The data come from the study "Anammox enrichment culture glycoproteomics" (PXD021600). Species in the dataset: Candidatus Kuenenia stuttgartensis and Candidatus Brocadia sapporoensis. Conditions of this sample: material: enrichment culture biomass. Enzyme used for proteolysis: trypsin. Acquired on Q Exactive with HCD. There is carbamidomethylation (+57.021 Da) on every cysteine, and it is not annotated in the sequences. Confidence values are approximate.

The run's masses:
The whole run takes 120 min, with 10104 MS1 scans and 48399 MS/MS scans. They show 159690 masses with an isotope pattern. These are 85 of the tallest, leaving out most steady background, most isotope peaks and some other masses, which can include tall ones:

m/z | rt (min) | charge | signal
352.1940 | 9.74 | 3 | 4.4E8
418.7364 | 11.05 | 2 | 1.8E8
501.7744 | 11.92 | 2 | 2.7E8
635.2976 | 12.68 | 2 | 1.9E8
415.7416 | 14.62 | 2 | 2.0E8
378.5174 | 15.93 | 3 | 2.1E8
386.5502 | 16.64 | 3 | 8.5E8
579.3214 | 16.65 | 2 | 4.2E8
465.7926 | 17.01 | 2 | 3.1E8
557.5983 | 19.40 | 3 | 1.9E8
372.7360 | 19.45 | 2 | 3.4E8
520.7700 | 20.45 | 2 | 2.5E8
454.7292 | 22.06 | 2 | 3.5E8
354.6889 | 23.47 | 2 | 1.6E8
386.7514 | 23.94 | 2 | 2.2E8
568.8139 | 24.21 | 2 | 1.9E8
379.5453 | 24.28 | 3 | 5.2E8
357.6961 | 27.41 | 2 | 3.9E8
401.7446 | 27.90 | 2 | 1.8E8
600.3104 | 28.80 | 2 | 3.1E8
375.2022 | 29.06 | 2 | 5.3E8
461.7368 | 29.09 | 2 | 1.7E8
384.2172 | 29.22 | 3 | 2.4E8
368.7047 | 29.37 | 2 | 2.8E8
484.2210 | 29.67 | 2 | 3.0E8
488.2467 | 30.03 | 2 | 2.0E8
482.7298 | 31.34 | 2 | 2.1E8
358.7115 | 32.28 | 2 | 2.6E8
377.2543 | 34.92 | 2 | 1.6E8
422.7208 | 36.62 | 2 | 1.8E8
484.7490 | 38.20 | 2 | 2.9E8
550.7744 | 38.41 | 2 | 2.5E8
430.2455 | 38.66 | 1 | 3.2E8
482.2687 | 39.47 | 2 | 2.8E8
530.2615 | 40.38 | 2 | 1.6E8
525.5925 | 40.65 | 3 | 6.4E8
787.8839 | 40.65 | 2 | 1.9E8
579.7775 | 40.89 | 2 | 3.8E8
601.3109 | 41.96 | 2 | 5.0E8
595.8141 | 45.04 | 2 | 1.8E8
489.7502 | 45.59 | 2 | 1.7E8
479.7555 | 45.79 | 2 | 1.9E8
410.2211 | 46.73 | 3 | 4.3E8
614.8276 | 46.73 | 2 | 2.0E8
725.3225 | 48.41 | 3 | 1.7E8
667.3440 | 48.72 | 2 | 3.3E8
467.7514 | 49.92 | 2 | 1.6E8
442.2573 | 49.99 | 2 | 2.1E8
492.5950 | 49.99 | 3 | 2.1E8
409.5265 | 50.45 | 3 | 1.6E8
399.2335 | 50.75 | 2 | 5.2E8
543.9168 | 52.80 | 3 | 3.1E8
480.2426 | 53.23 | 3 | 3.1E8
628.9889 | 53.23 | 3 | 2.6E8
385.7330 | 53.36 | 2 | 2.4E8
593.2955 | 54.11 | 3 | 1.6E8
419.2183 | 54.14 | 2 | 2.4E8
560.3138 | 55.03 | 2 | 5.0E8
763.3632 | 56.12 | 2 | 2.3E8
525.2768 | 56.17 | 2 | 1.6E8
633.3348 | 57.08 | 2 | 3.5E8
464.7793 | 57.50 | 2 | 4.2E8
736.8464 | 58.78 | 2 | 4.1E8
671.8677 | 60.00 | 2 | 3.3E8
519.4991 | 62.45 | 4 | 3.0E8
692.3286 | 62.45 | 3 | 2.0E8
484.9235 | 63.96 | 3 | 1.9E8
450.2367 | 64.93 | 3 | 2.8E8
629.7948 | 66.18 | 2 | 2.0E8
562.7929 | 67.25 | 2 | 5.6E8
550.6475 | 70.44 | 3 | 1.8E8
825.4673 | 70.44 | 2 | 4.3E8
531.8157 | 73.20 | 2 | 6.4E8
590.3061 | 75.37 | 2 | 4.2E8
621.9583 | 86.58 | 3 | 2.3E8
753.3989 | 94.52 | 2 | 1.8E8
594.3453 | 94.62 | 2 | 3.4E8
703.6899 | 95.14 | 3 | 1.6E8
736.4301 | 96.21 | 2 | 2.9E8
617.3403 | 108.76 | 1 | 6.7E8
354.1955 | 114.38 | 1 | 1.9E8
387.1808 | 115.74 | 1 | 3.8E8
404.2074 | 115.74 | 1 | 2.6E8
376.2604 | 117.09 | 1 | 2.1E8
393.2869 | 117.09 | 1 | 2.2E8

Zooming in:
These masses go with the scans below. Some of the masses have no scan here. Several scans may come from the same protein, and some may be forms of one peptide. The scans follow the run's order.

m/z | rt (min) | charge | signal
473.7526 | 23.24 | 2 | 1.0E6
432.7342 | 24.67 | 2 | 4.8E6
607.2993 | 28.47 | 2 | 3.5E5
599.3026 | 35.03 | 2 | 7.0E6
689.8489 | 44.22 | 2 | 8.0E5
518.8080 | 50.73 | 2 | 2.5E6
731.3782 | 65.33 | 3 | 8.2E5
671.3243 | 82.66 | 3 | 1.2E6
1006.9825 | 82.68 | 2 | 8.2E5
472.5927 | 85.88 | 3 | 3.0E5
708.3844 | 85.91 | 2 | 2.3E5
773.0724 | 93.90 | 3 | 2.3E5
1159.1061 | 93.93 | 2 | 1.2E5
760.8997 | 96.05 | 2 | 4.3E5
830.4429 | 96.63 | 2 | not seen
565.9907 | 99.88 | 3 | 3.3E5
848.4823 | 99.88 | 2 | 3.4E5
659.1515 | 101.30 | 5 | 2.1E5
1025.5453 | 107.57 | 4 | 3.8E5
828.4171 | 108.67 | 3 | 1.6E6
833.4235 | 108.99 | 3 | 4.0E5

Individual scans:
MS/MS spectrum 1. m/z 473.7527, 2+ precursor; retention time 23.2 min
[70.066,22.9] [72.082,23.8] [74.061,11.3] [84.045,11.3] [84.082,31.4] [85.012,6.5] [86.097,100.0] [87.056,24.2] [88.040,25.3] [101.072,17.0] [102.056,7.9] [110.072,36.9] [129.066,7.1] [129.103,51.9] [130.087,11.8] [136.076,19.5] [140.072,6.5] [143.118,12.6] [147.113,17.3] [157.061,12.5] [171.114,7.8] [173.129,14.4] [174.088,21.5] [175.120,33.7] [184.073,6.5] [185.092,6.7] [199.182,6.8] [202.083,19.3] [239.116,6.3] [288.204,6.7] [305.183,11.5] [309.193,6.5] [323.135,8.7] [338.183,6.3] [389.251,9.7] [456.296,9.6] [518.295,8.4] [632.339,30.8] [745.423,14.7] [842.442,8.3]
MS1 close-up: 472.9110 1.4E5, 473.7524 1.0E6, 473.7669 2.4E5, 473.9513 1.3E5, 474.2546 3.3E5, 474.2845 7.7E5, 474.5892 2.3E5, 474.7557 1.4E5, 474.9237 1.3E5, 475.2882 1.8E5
Putative IDs:
* NSLNETLR, 99%
Source protein: Histidinol-phosphate aminotransferase (hisC, Q1Q2C9, Kuenenia stuttgartiensis)
Annotated peaks: 74.061 [immonium T]; 84.045 [immonium E-18]; 86.097 [immonium L/I]; 87.056 [a1]; 102.056 [immonium E]; 174.088 [a2]; 175.120 [y1]; 184.073 [b2-18]; 202.083 [b2]; 288.204 [y2]; 389.251 [y3]; 518.295 [y4]; 632.339 [y5]; 745.423 [y6]

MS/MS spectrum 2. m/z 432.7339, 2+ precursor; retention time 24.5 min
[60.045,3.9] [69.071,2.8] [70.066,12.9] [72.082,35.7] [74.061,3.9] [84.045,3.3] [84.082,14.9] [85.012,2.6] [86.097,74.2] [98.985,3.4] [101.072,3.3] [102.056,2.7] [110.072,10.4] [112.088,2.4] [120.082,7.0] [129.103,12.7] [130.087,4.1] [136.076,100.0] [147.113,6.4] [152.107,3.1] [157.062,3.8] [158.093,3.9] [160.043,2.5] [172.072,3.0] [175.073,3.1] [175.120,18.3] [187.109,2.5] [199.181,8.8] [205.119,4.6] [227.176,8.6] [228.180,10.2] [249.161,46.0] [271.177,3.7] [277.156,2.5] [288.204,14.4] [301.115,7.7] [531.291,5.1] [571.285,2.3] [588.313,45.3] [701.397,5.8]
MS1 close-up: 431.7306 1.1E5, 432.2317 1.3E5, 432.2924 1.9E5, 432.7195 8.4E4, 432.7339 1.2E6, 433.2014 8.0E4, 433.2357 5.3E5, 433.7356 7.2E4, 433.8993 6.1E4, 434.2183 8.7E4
Putative IDs:
* YIGNEIR, 99%
Source protein: Conserved hypothetical thioredoxin protein (KsCSTR_03830, Q1PXU8, Kuenenia stuttgartiensis)
Annotated peaks: 84.045 [immonium E-18]; 86.097 [immonium L/I]; 102.056 [immonium E]; 112.088 [immonium R-17]; 136.076 [immonium Y]; 158.093 [y1-17]; 172.072 [internal-GN]; 175.120 [y1]; 249.161 [a2]; 271.177 [y2-17]; 277.156 [b2]; 288.204 [y2]; 301.115 [internal-GNE]; 531.291 [y4]; 571.285 [y5-17]; 588.313 [y5]; 701.397 [y6]

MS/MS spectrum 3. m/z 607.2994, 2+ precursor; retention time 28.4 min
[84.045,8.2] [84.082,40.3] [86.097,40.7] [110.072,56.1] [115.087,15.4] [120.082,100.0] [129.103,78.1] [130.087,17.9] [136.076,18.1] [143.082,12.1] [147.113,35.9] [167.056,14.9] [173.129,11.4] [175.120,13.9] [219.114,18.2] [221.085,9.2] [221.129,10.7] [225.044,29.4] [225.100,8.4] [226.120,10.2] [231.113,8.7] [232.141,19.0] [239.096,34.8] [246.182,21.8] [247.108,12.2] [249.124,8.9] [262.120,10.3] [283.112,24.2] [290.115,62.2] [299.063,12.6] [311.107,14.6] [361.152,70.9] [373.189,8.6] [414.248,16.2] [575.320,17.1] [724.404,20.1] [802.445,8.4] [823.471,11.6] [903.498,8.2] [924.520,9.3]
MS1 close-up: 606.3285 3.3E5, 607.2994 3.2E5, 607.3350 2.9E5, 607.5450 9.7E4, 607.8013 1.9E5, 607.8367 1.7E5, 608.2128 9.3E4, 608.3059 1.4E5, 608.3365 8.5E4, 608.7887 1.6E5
Putative IDs:
* M[Oxidation]YTNLGSQGVK, 99%
Source protein: Conserved hypothetical thioredoxin protein (KsCSTR_03830, Q1PXU8, Kuenenia stuttgartiensis)
Annotated peaks: 84.045 [immonium Q-17]; 84.082 [immonium K-17]; 86.097 [immonium L/I]; 129.103 [y1-18]; 130.087 [y1-17]; 136.076 [immonium Y]; 147.113 [y1]; 246.182 [y2]; 247.108 [b2-64]; 283.112 [a2]; 311.107 [b2]; 575.320 [y6]; 802.445 [y8]; 903.498 [y9]

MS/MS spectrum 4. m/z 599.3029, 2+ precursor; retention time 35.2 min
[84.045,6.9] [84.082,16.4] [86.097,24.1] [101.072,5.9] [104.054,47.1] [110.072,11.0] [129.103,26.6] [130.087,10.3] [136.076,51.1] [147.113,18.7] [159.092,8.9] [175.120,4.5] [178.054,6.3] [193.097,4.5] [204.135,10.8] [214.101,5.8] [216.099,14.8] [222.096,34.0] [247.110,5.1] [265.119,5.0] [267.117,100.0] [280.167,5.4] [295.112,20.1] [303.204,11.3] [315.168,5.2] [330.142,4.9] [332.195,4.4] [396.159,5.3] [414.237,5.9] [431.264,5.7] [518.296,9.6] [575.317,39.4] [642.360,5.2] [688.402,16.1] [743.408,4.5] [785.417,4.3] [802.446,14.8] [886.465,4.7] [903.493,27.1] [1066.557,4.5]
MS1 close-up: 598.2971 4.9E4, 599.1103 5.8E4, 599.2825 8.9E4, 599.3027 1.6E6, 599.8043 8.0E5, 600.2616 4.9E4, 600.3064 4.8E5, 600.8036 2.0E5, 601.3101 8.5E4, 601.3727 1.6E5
Against scan 3, this peptide measures about 15.99 Da lighter. The peaks in common include that scan's y1, y6, y8 and y9. Shifted by that mass: scan 3's b2 to 295.112.
Putative IDs:
* MYTNLGSQGVK, 99%
Source protein: Conserved hypothetical thioredoxin protein (KsCSTR_03830, Q1PXU8, Kuenenia stuttgartiensis)
Annotated peaks: 84.045 [immonium Q-17]; 84.082 [immonium K-17]; 86.097 [immonium L/I]; 101.072 [immonium Q]; 104.054 [immonium M]; 129.103 [y1-18]; 130.087 [y1-17]; 136.076 [immonium Y]; 147.113 [y1]; 216.099 [internal-TN]; 247.110 [internal-YT-18]; 265.119 [internal-YT]; 267.117 [a2]; 295.112 [b2]; 303.204 [y3]; 330.142 [internal-GSQG]; 396.159 [b3]; 414.237 [y4-17]; 431.264 [y4]; 518.296 [y5]; 575.317 [y6]; 688.402 [y7]; 785.417 [y8-17]; 802.446 [y8]; 886.465 [y9-17]; 903.493 [y9]; 1066.557 [y10]

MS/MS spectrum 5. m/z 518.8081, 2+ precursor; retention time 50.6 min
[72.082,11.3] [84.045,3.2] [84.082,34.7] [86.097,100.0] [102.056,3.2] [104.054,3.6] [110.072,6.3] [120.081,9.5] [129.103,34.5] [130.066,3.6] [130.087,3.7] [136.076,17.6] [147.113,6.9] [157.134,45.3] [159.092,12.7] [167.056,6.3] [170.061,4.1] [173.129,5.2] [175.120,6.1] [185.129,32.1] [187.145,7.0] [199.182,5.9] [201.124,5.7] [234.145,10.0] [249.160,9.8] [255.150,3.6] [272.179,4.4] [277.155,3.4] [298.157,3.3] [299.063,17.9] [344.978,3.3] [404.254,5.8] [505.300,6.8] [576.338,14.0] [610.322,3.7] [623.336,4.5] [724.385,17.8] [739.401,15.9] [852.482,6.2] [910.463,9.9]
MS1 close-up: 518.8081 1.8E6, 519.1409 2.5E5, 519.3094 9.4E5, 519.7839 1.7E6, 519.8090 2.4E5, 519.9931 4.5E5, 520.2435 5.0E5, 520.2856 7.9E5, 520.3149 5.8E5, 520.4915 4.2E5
Putative IDs:
* ALLYATGLSK, 99%
Source protein: Dihydroxy-acid dehydratase (IlvD, Q1Q7H4, Kuenenia stuttgartiensis)
Annotated peaks: 84.082 [immonium K-17]; 86.097 [immonium L/I]; 129.103 [y1-18]; 130.087 [y1-17]; 136.076 [immonium Y]; 147.113 [y1]; 157.134 [a2]; 173.129 [internal-LS-28]; 185.129 [b2]; 201.124 [internal-LS]; 234.145 [y2]; 249.160 [internal-LY-28]; 277.155 [internal-LY]; 404.254 [y4]; 505.300 [y5]; 576.338 [y6]; 739.401 [y7]; 852.482 [y8]

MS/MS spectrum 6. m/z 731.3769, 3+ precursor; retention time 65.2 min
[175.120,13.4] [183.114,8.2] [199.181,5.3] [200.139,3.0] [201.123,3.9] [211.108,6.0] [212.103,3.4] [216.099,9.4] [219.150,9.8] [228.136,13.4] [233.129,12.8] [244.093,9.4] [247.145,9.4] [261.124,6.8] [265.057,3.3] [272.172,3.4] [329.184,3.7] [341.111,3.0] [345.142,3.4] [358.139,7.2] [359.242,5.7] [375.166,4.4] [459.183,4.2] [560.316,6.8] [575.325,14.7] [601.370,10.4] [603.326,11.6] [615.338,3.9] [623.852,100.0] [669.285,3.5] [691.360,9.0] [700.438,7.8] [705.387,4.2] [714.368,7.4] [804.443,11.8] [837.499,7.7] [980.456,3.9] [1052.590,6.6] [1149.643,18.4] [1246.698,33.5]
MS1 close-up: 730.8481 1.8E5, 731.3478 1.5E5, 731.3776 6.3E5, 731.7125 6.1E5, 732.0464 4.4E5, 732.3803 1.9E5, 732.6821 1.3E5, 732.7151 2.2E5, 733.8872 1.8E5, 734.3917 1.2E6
Putative IDs:
* LNTNENPYPPSQHVLEAIR, 99%
Source protein: Histidinol-phosphate aminotransferase (hisC, Q1Q2C9, Kuenenia stuttgartiensis)
Annotated peaks: 175.120 [y1]; 200.139 [a2]; 211.108 [b2-17]; 212.103 [internal-NP]; 216.099 [internal-NT]; 228.136 [b2]; 233.129 [internal-PY-28]; 244.093 [internal-NE]; 261.124 [internal-PY]; 329.184 [b3]; 345.142 [internal-TNE]; 358.139 [internal-NEN]; 359.242 [y3]; 375.166 [internal-NPY]; 459.183 [internal-NTNE]; 575.325 [y10^2]; 601.370 [y5]; 615.338 [y11-17^2]; 623.852 [y11^2]; 669.285 [b6-17]; 700.438 [y6]; 705.387 [y12^2]; 837.499 [y7]; 1052.590 [y9]; 1149.643 [y10]; 1246.698 [y11]

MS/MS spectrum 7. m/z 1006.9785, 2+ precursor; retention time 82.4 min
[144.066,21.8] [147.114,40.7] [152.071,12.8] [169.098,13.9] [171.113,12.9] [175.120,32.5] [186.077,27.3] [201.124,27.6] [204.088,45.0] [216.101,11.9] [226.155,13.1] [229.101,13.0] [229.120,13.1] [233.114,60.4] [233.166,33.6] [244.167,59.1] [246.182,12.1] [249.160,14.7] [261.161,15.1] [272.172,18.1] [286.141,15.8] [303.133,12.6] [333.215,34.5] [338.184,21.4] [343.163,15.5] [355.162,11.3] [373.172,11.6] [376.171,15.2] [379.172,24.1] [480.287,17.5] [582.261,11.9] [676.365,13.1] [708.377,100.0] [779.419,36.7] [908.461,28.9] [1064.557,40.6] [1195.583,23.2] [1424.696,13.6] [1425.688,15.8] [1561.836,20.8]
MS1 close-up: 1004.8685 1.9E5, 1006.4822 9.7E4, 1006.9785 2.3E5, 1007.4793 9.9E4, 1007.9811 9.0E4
Putative IDs:
* GDLSN[Deamidated]TTQMGVEAPMFSVK, 50%
* GDLSNTTQMGVEAPMFSVK with an M+1 precursor, 45%
* GDLSNTTQ[Deamidated]MGVEAPMFSVK, 5%
Source protein: Conserved hypothetical thioredoxin protein (KsCSTR_03830, Q1PXU8, Kuenenia stuttgartiensis)
Annotated peaks (top candidate): 147.114 [y1]; 246.182 [y2]; 286.141 [b3]; 333.215 [y3]; 355.162 [b4-18]; 373.172 [b4]; 376.171 [internal-PMF]; 480.287 [y4]; 708.377 [y6]; 779.419 [y7]; 908.461 [y8]; 1064.557 [y10]; 1195.583 [y11]; 1424.696 [y13]; 1425.688 [y13 M+1]

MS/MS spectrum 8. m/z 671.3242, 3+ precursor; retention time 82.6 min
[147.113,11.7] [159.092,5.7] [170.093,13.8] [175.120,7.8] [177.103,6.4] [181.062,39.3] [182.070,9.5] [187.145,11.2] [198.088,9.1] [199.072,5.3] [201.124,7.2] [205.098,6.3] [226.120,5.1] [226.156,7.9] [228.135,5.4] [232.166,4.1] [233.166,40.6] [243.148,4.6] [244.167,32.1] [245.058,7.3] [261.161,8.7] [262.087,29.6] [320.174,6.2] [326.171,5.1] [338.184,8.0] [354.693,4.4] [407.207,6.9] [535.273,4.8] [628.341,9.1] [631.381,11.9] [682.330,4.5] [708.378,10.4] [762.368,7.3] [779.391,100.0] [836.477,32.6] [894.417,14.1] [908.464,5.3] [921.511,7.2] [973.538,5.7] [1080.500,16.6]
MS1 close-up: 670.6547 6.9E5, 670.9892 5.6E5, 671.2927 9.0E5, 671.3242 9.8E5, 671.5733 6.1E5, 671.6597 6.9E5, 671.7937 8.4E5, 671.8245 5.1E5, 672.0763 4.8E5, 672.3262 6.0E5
Putative IDs:
* GDLSNTTQMGVEAPMFSVK, 35%
Source protein: Conserved hypothetical thioredoxin protein (KsCSTR_03830, Q1PXU8, Kuenenia stuttgartiensis), if the peptide is right
Annotated peaks: 147.113 [y1]; 354.693 [y6^2]; 708.378 [y6]; 908.464 [y8]

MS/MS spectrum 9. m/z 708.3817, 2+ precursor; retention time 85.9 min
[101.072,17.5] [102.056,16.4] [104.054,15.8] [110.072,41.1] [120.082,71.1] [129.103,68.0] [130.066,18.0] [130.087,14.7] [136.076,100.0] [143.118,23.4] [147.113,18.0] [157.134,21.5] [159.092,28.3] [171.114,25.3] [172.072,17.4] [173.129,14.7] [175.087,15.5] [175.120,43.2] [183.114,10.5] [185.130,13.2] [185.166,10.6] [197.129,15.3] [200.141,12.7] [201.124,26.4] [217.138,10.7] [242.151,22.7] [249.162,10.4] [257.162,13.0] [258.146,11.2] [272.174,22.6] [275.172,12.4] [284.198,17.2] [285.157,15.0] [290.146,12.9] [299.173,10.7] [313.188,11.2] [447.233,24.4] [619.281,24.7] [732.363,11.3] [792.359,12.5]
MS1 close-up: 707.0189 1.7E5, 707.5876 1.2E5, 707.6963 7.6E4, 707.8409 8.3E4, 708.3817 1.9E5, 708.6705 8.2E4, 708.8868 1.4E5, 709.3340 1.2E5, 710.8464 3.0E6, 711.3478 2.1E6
Putative IDs:
* LGIVAAVAAMEDQK, 90%
Source protein: Histidinol-phosphate aminotransferase (hisC, Q1Q2C9, Kuenenia stuttgartiensis)
Annotated peaks: 101.072 [immonium Q]; 102.056 [immonium E]; 104.054 [immonium M]; 129.103 [y1-18]; 130.087 [y1-17]; 143.118 [a2]; 147.113 [y1]; 171.114 [b2]; 257.162 [y2-18]; 258.146 [y2-17]; 275.172 [y2]; 284.198 [b3]; 792.359 [y7]

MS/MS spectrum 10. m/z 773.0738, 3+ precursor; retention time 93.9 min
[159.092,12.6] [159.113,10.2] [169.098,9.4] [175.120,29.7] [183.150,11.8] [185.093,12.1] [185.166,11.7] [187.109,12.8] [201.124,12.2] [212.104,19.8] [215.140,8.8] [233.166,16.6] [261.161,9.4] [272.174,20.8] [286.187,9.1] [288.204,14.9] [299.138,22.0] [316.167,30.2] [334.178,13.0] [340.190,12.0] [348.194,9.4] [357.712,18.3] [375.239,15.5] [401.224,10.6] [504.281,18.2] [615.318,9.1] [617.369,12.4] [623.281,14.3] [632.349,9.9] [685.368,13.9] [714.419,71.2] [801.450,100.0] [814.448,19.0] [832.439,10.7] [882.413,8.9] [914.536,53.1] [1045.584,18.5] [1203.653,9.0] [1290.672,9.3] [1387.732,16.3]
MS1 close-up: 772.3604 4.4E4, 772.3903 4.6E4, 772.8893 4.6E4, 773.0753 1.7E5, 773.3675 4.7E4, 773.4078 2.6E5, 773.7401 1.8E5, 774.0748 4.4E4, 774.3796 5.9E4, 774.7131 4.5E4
Putative IDs:
* VSFIANPNSPSGTMISPLEISR, 99%
Source protein: Histidinol-phosphate aminotransferase (hisC, Q1Q2C9, Kuenenia stuttgartiensis)
Annotated peaks: 159.113 [a2]; 169.098 [b2-18]; 175.120 [y1]; 185.093 [internal-SP]; 187.109 [b2]; 201.124 [internal-IS]; 212.104 [internal-NP]; 233.166 [internal-FI-28]; 261.161 [internal-FI]; 299.138 [internal-PNS]; 316.167 [b3-18]; 334.178 [b3]; 340.190 [internal-PLE]; 348.194 [internal-SFI]; 357.712 [y6^2]; 375.239 [y3]; 401.224 [y7^2]; 504.281 [y4]; 615.318 [b6-17]; 617.369 [y5]; 632.349 [b6]; 685.368 [y13-18^2]; 714.419 [y6]; 801.450 [y7]; 914.536 [y8]; 1045.584 [y9]; 1203.653 [y11]; 1290.672 [y12]; 1387.732 [y13]

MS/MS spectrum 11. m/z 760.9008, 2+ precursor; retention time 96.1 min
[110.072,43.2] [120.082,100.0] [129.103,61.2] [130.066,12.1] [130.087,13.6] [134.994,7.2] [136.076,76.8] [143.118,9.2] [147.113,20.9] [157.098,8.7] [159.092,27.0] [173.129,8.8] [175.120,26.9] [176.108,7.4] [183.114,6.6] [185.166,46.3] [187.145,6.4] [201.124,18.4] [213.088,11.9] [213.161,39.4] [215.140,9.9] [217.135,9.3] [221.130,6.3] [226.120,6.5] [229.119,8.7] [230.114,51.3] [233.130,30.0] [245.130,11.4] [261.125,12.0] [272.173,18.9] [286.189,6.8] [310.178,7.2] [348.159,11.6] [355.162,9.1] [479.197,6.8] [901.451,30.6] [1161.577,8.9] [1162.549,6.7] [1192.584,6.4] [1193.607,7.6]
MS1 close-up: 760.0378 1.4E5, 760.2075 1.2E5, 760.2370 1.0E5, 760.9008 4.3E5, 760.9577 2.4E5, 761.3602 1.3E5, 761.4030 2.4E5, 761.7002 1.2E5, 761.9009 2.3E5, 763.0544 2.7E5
Putative IDs:
* IVFPYPSYMLYK, 90%
Source protein: Histidinol-phosphate aminotransferase (hisC, Q1Q2C9, Kuenenia stuttgartiensis)
Annotated peaks: 120.082 [immonium F]; 129.103 [y1-18]; 130.087 [y1-17]; 136.076 [immonium Y]; 147.113 [y1]; 185.166 [a2]; 213.161 [b2]; 217.135 [internal-FP-28]; 233.130 [internal-PY-28]; 245.130 [internal-FP]; 261.125 [internal-PY]; 310.178 [y2]; 348.159 [internal-YPS]; 479.197 [internal-PSYM]; 901.451 [y7]; 1161.577 [y9]; 1193.607 [b10-18]

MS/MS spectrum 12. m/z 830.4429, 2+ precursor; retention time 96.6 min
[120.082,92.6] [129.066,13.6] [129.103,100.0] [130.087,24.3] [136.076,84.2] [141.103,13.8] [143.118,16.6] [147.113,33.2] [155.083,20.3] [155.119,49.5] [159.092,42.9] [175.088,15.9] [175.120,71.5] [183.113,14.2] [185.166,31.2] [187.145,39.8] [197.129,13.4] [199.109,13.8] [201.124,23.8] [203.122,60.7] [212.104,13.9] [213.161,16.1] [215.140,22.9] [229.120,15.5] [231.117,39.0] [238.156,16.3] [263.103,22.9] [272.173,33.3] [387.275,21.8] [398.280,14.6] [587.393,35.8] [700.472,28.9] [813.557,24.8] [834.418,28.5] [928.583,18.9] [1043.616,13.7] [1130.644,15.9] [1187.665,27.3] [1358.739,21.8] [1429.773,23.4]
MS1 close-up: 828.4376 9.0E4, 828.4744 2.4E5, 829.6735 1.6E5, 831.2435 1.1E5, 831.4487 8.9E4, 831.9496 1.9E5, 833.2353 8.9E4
Putative IDs:
* VMAGNGSDDLLSIIVR, 99%
Source protein: Histidinol-phosphate aminotransferase (hisC, Q1Q2C9, Kuenenia stuttgartiensis)
Annotated peaks: 175.120 [y1]; 203.122 [a2]; 231.117 [b2]; 387.275 [y3]; 587.393 [y5]; 700.472 [y6]; 813.557 [y7]; 928.583 [y8]; 1043.616 [y9]; 1130.644 [y10]; 1187.665 [y11]; 1358.739 [y13]; 1429.773 [y14]

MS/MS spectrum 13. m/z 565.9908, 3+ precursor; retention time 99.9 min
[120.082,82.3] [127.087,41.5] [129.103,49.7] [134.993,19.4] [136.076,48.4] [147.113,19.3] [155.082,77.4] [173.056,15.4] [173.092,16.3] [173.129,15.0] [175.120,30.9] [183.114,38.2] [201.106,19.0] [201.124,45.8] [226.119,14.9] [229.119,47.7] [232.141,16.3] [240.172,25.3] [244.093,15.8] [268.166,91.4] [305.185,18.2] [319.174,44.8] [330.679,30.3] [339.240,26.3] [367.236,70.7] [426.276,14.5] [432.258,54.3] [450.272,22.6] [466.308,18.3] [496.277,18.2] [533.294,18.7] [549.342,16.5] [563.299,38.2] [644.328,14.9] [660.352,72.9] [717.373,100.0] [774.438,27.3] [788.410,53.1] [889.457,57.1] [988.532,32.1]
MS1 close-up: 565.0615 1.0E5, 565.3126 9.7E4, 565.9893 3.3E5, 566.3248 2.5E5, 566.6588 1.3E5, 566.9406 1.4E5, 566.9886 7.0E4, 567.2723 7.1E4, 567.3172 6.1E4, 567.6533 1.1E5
Putative IDs:
* LDIPGIVVTAGPMISGR, 99%
Source protein: Dihydroxy-acid dehydratase (IlvD, Q1Q7H4, Kuenenia stuttgartiensis)
Annotated peaks: 127.087 [internal-PG-28]; 155.082 [internal-PG]; 173.092 [internal-TA]; 175.120 [y1]; 201.124 [a2]; 226.119 [internal-AGP]; 229.119 [b2]; 232.141 [y2]; 268.166 [internal-IPG]; 319.174 [y3]; 330.679 [y6^2]; 367.236 [internal-PGIV]; 432.258 [y4]; 496.277 [b5]; 563.299 [y5]; 660.352 [y6]; 717.373 [y7]; 788.410 [y8]; 889.457 [y9]; 988.532 [y10]

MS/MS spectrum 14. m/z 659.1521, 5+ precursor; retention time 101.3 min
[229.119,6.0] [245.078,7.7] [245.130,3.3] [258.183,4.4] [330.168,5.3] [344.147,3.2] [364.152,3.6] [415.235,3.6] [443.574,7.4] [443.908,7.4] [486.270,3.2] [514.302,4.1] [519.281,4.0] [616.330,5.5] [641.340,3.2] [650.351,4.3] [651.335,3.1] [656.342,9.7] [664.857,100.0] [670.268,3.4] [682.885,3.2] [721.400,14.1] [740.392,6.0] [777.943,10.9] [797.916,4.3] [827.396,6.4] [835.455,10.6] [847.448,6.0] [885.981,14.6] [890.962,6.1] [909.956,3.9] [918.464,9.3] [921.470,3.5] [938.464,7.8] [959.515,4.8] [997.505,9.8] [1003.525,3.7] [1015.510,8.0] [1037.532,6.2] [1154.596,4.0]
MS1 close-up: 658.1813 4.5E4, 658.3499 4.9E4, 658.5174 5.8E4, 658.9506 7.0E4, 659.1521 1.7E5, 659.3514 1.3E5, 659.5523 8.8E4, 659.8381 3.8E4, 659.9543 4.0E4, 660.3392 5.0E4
Putative IDs:
* EDLDKPFIGIASSFTDLIPGHVHMRPLER with an M+1 precursor, 90%
Source protein: Dihydroxy-acid dehydratase (IlvD, Q1Q7H4, Kuenenia stuttgartiensis)
Annotated peaks: 229.119 [internal-DL]; 245.078 [b2]; 245.130 [internal-PF]; 330.168 [a3]; 344.147 [internal-DLD]; 364.152 [internal-FTD]; 415.235 [internal-PFIG]; 443.574 [y11^3]; 443.908 [y11^3 M+1]; 514.302 [y4]; 616.330 [y10^2]; 656.342 [y11-17^2]; 664.857 [y11^2]; 721.400 [y12^2]; 777.943 [y13^2]; 827.396 [b7-18]; 835.455 [y14^2]; 885.981 [y15^2]; 921.470 [y7-17]; 959.515 [y16^2]; 997.505 [b9-18]; 1015.510 [b9]; 1037.532 [y18-18^2]

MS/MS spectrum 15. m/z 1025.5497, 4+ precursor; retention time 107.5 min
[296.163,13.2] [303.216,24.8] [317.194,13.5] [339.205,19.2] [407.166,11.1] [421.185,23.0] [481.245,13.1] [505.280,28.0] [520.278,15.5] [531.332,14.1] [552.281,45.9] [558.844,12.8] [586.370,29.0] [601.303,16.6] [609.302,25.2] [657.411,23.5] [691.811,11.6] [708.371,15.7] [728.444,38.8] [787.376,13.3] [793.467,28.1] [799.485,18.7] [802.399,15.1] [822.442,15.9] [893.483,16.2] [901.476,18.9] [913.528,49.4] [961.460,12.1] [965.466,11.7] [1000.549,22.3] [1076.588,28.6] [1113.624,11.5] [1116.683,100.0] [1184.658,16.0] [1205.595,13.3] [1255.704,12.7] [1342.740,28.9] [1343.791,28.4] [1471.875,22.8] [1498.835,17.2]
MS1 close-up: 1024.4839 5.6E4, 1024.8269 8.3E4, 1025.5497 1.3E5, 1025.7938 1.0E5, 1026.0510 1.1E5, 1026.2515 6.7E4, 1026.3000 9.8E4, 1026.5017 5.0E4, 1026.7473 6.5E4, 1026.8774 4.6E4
Putative IDs:
* FDWPQIFDGEQFKGELAQLYNVQNLPLIYVLDRK with an M+2 precursor, 55%
Source protein: Conserved hypothetical thioredoxin protein (KsCSTR_03830, Q1PXU8, Kuenenia stuttgartiensis), if the peptide is right
Annotated peaks: 303.216 [y2]; 339.205 [internal-PQI]; 421.185 [a3]; 531.332 [y4]; 558.844 [y9^2]; 601.303 [internal-PQIFD]; 787.376 [b6]; 793.467 [y6]; 1116.683 [y9]; 1184.658 [y30^3]; 1343.791 [y11]; 1471.875 [y12]

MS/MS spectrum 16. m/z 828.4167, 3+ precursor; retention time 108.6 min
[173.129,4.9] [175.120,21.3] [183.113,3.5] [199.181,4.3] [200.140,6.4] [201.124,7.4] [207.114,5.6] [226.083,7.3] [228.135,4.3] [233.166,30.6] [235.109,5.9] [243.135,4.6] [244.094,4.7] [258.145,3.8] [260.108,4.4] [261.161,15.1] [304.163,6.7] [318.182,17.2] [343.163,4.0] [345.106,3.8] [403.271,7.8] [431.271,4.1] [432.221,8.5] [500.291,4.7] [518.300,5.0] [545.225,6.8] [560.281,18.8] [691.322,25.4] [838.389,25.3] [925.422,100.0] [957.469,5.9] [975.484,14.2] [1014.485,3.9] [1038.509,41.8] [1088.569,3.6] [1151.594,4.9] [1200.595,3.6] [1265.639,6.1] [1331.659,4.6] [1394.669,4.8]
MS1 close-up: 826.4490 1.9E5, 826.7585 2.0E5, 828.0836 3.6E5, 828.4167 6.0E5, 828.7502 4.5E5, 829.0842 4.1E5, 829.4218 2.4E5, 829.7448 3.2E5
Putative IDs:
* FIGISLDNDLENLISFMQQER with an M+1 precursor, 99%
Source protein: Conserved hypothetical thioredoxin protein (KsCSTR_03830, Q1PXU8, Kuenenia stuttgartiensis)
Annotated peaks: 173.129 [internal-IS-28]; 175.120 [y1]; 183.113 [internal-IS-18]; 200.140 [internal-NL-28]; 201.124 [internal-IS]; 207.114 [internal-SF-28]; 226.083 [internal-EN-18]; 228.135 [internal-NL]; 233.166 [a2]; 235.109 [internal-SF]; 243.135 [internal-LE]; 244.094 [internal-EN]; 258.145 [internal-GIS]; 260.108 [internal-MQ]; 261.161 [b2]; 304.163 [y2]; 318.182 [b3]; 343.163 [internal-LDN]; 345.106 [internal-DND]; 403.271 [a4]; 431.271 [b4]; 432.221 [y3]; 500.291 [b5-18]; 518.300 [b5]; 560.281 [y4]; 691.322 [y5]; 838.389 [y6]; 925.422 [y7]; 957.469 [b9-18]; 975.484 [b9]; 1038.509 [y8]; 1088.569 [b10]; 1151.594 [y9]; 1200.595 [b11-17]; 1265.639 [y10]; 1331.659 [b12]; 1394.669 [y11]

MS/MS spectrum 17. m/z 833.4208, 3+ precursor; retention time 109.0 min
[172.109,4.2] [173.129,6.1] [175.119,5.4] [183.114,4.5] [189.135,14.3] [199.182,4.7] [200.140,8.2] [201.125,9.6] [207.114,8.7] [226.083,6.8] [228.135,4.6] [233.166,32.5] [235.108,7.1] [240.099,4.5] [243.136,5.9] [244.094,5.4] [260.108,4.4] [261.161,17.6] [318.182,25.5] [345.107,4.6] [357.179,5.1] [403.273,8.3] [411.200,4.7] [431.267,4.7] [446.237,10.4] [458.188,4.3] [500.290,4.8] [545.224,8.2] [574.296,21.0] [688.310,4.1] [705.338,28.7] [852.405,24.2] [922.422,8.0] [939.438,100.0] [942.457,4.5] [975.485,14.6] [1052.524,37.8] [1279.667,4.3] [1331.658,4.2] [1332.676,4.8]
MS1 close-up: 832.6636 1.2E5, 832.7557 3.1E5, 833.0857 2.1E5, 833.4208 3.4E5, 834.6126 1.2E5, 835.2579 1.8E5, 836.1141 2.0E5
Putative IDs:
* FIGISLDNDLENLISFM[Oxidation]QQER, 80%
Source protein: Conserved hypothetical thioredoxin protein (KsCSTR_03830, Q1PXU8, Kuenenia stuttgartiensis), if the peptide is right
Annotated peaks: 175.119 [y1]; 233.166 [a2]; 261.161 [b2]; 318.182 [b3]; 345.107 [internal-DND]; 357.179 [internal-LEN]; 403.273 [a4]; 431.267 [b4]; 458.188 [internal-LDND]; 500.290 [b5-18]; 975.485 [b9]; 1331.658 [b12]

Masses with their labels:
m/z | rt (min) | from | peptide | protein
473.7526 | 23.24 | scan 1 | NSLNETLR | hisC
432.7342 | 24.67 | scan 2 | YIGNEIR | Conserved hypothetical thioredoxin protein (Q1PXU8)
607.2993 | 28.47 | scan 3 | M[Oxidation]YTNLGSQGVK | Conserved hypothetical thioredoxin protein (Q1PXU8)
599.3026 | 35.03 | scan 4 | MYTNLGSQGVK | Conserved hypothetical thioredoxin protein (Q1PXU8)
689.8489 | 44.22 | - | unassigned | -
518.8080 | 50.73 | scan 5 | ALLYATGLSK | IlvD
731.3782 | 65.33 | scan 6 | LNTNENPYPPSQHVLEAIR | hisC
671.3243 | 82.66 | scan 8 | GDLSNTTQMGVEAPMFSVK (only a guess) | Conserved hypothetical thioredoxin protein (Q1PXU8), if the peptide is right
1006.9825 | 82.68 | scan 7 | GDLSN[Deamidated]TTQMGVEAPMFSVK (modification uncertain) | Conserved hypothetical thioredoxin protein (Q1PXU8)
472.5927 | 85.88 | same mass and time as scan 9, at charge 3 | LGIVAAVAAMEDQK | hisC
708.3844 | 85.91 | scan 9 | LGIVAAVAAMEDQK | hisC
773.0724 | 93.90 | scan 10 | VSFIANPNSPSGTMISPLEISR | hisC
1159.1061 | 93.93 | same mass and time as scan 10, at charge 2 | VSFIANPNSPSGTMISPLEISR | hisC
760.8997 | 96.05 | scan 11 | IVFPYPSYMLYK | hisC
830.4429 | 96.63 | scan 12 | VMAGNGSDDLLSIIVR | hisC
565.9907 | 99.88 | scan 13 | LDIPGIVVTAGPMISGR | IlvD
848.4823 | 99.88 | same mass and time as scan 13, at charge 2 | LDIPGIVVTAGPMISGR | IlvD
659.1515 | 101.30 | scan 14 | EDLDKPFIGIASSFTDLIPGHVHMRPLER with an M+1 precursor | IlvD
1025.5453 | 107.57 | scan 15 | FDWPQIFDGEQFKGELAQLYNVQNLPLIYVLDRK with an M+2 precursor (uncertain) | Conserved hypothetical thioredoxin protein (Q1PXU8), if the peptide is right
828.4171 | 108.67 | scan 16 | FIGISLDNDLENLISFMQQER with an M+1 precursor | Conserved hypothetical thioredoxin protein (Q1PXU8)
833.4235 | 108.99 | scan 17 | FIGISLDNDLENLISFM[Oxidation]QQER (uncertain) | Conserved hypothetical thioredoxin protein (Q1PXU8), if the peptide is right

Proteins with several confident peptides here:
- Scans 1, 6, 9, 10, 11 and 12: 6 peptides of Histidinol-phosphate aminotransferase (hisC, Q1Q2C9, Kuenenia stuttgartiensis). These scans cover residues 28-54, 79-94, 103-114, 146-167 and 242-255 of its 355 residues.
- Scans 2, 3, 4, 7 and 16: 4 peptides of Conserved hypothetical thioredoxin protein (KsCSTR_03830, Q1PXU8, Kuenenia stuttgartiensis). These scans cover residues 159-177, 216-247 and 286-292 of its 314 residues. Scans 8, 15 and 17 may belong here too.
- Scans 5, 13 and 14: 3 peptides of Dihydroxy-acid dehydratase (IlvD, Q1Q7H4, Kuenenia stuttgartiensis). These scans cover residues 19-57 and 135-151 of its 554 residues.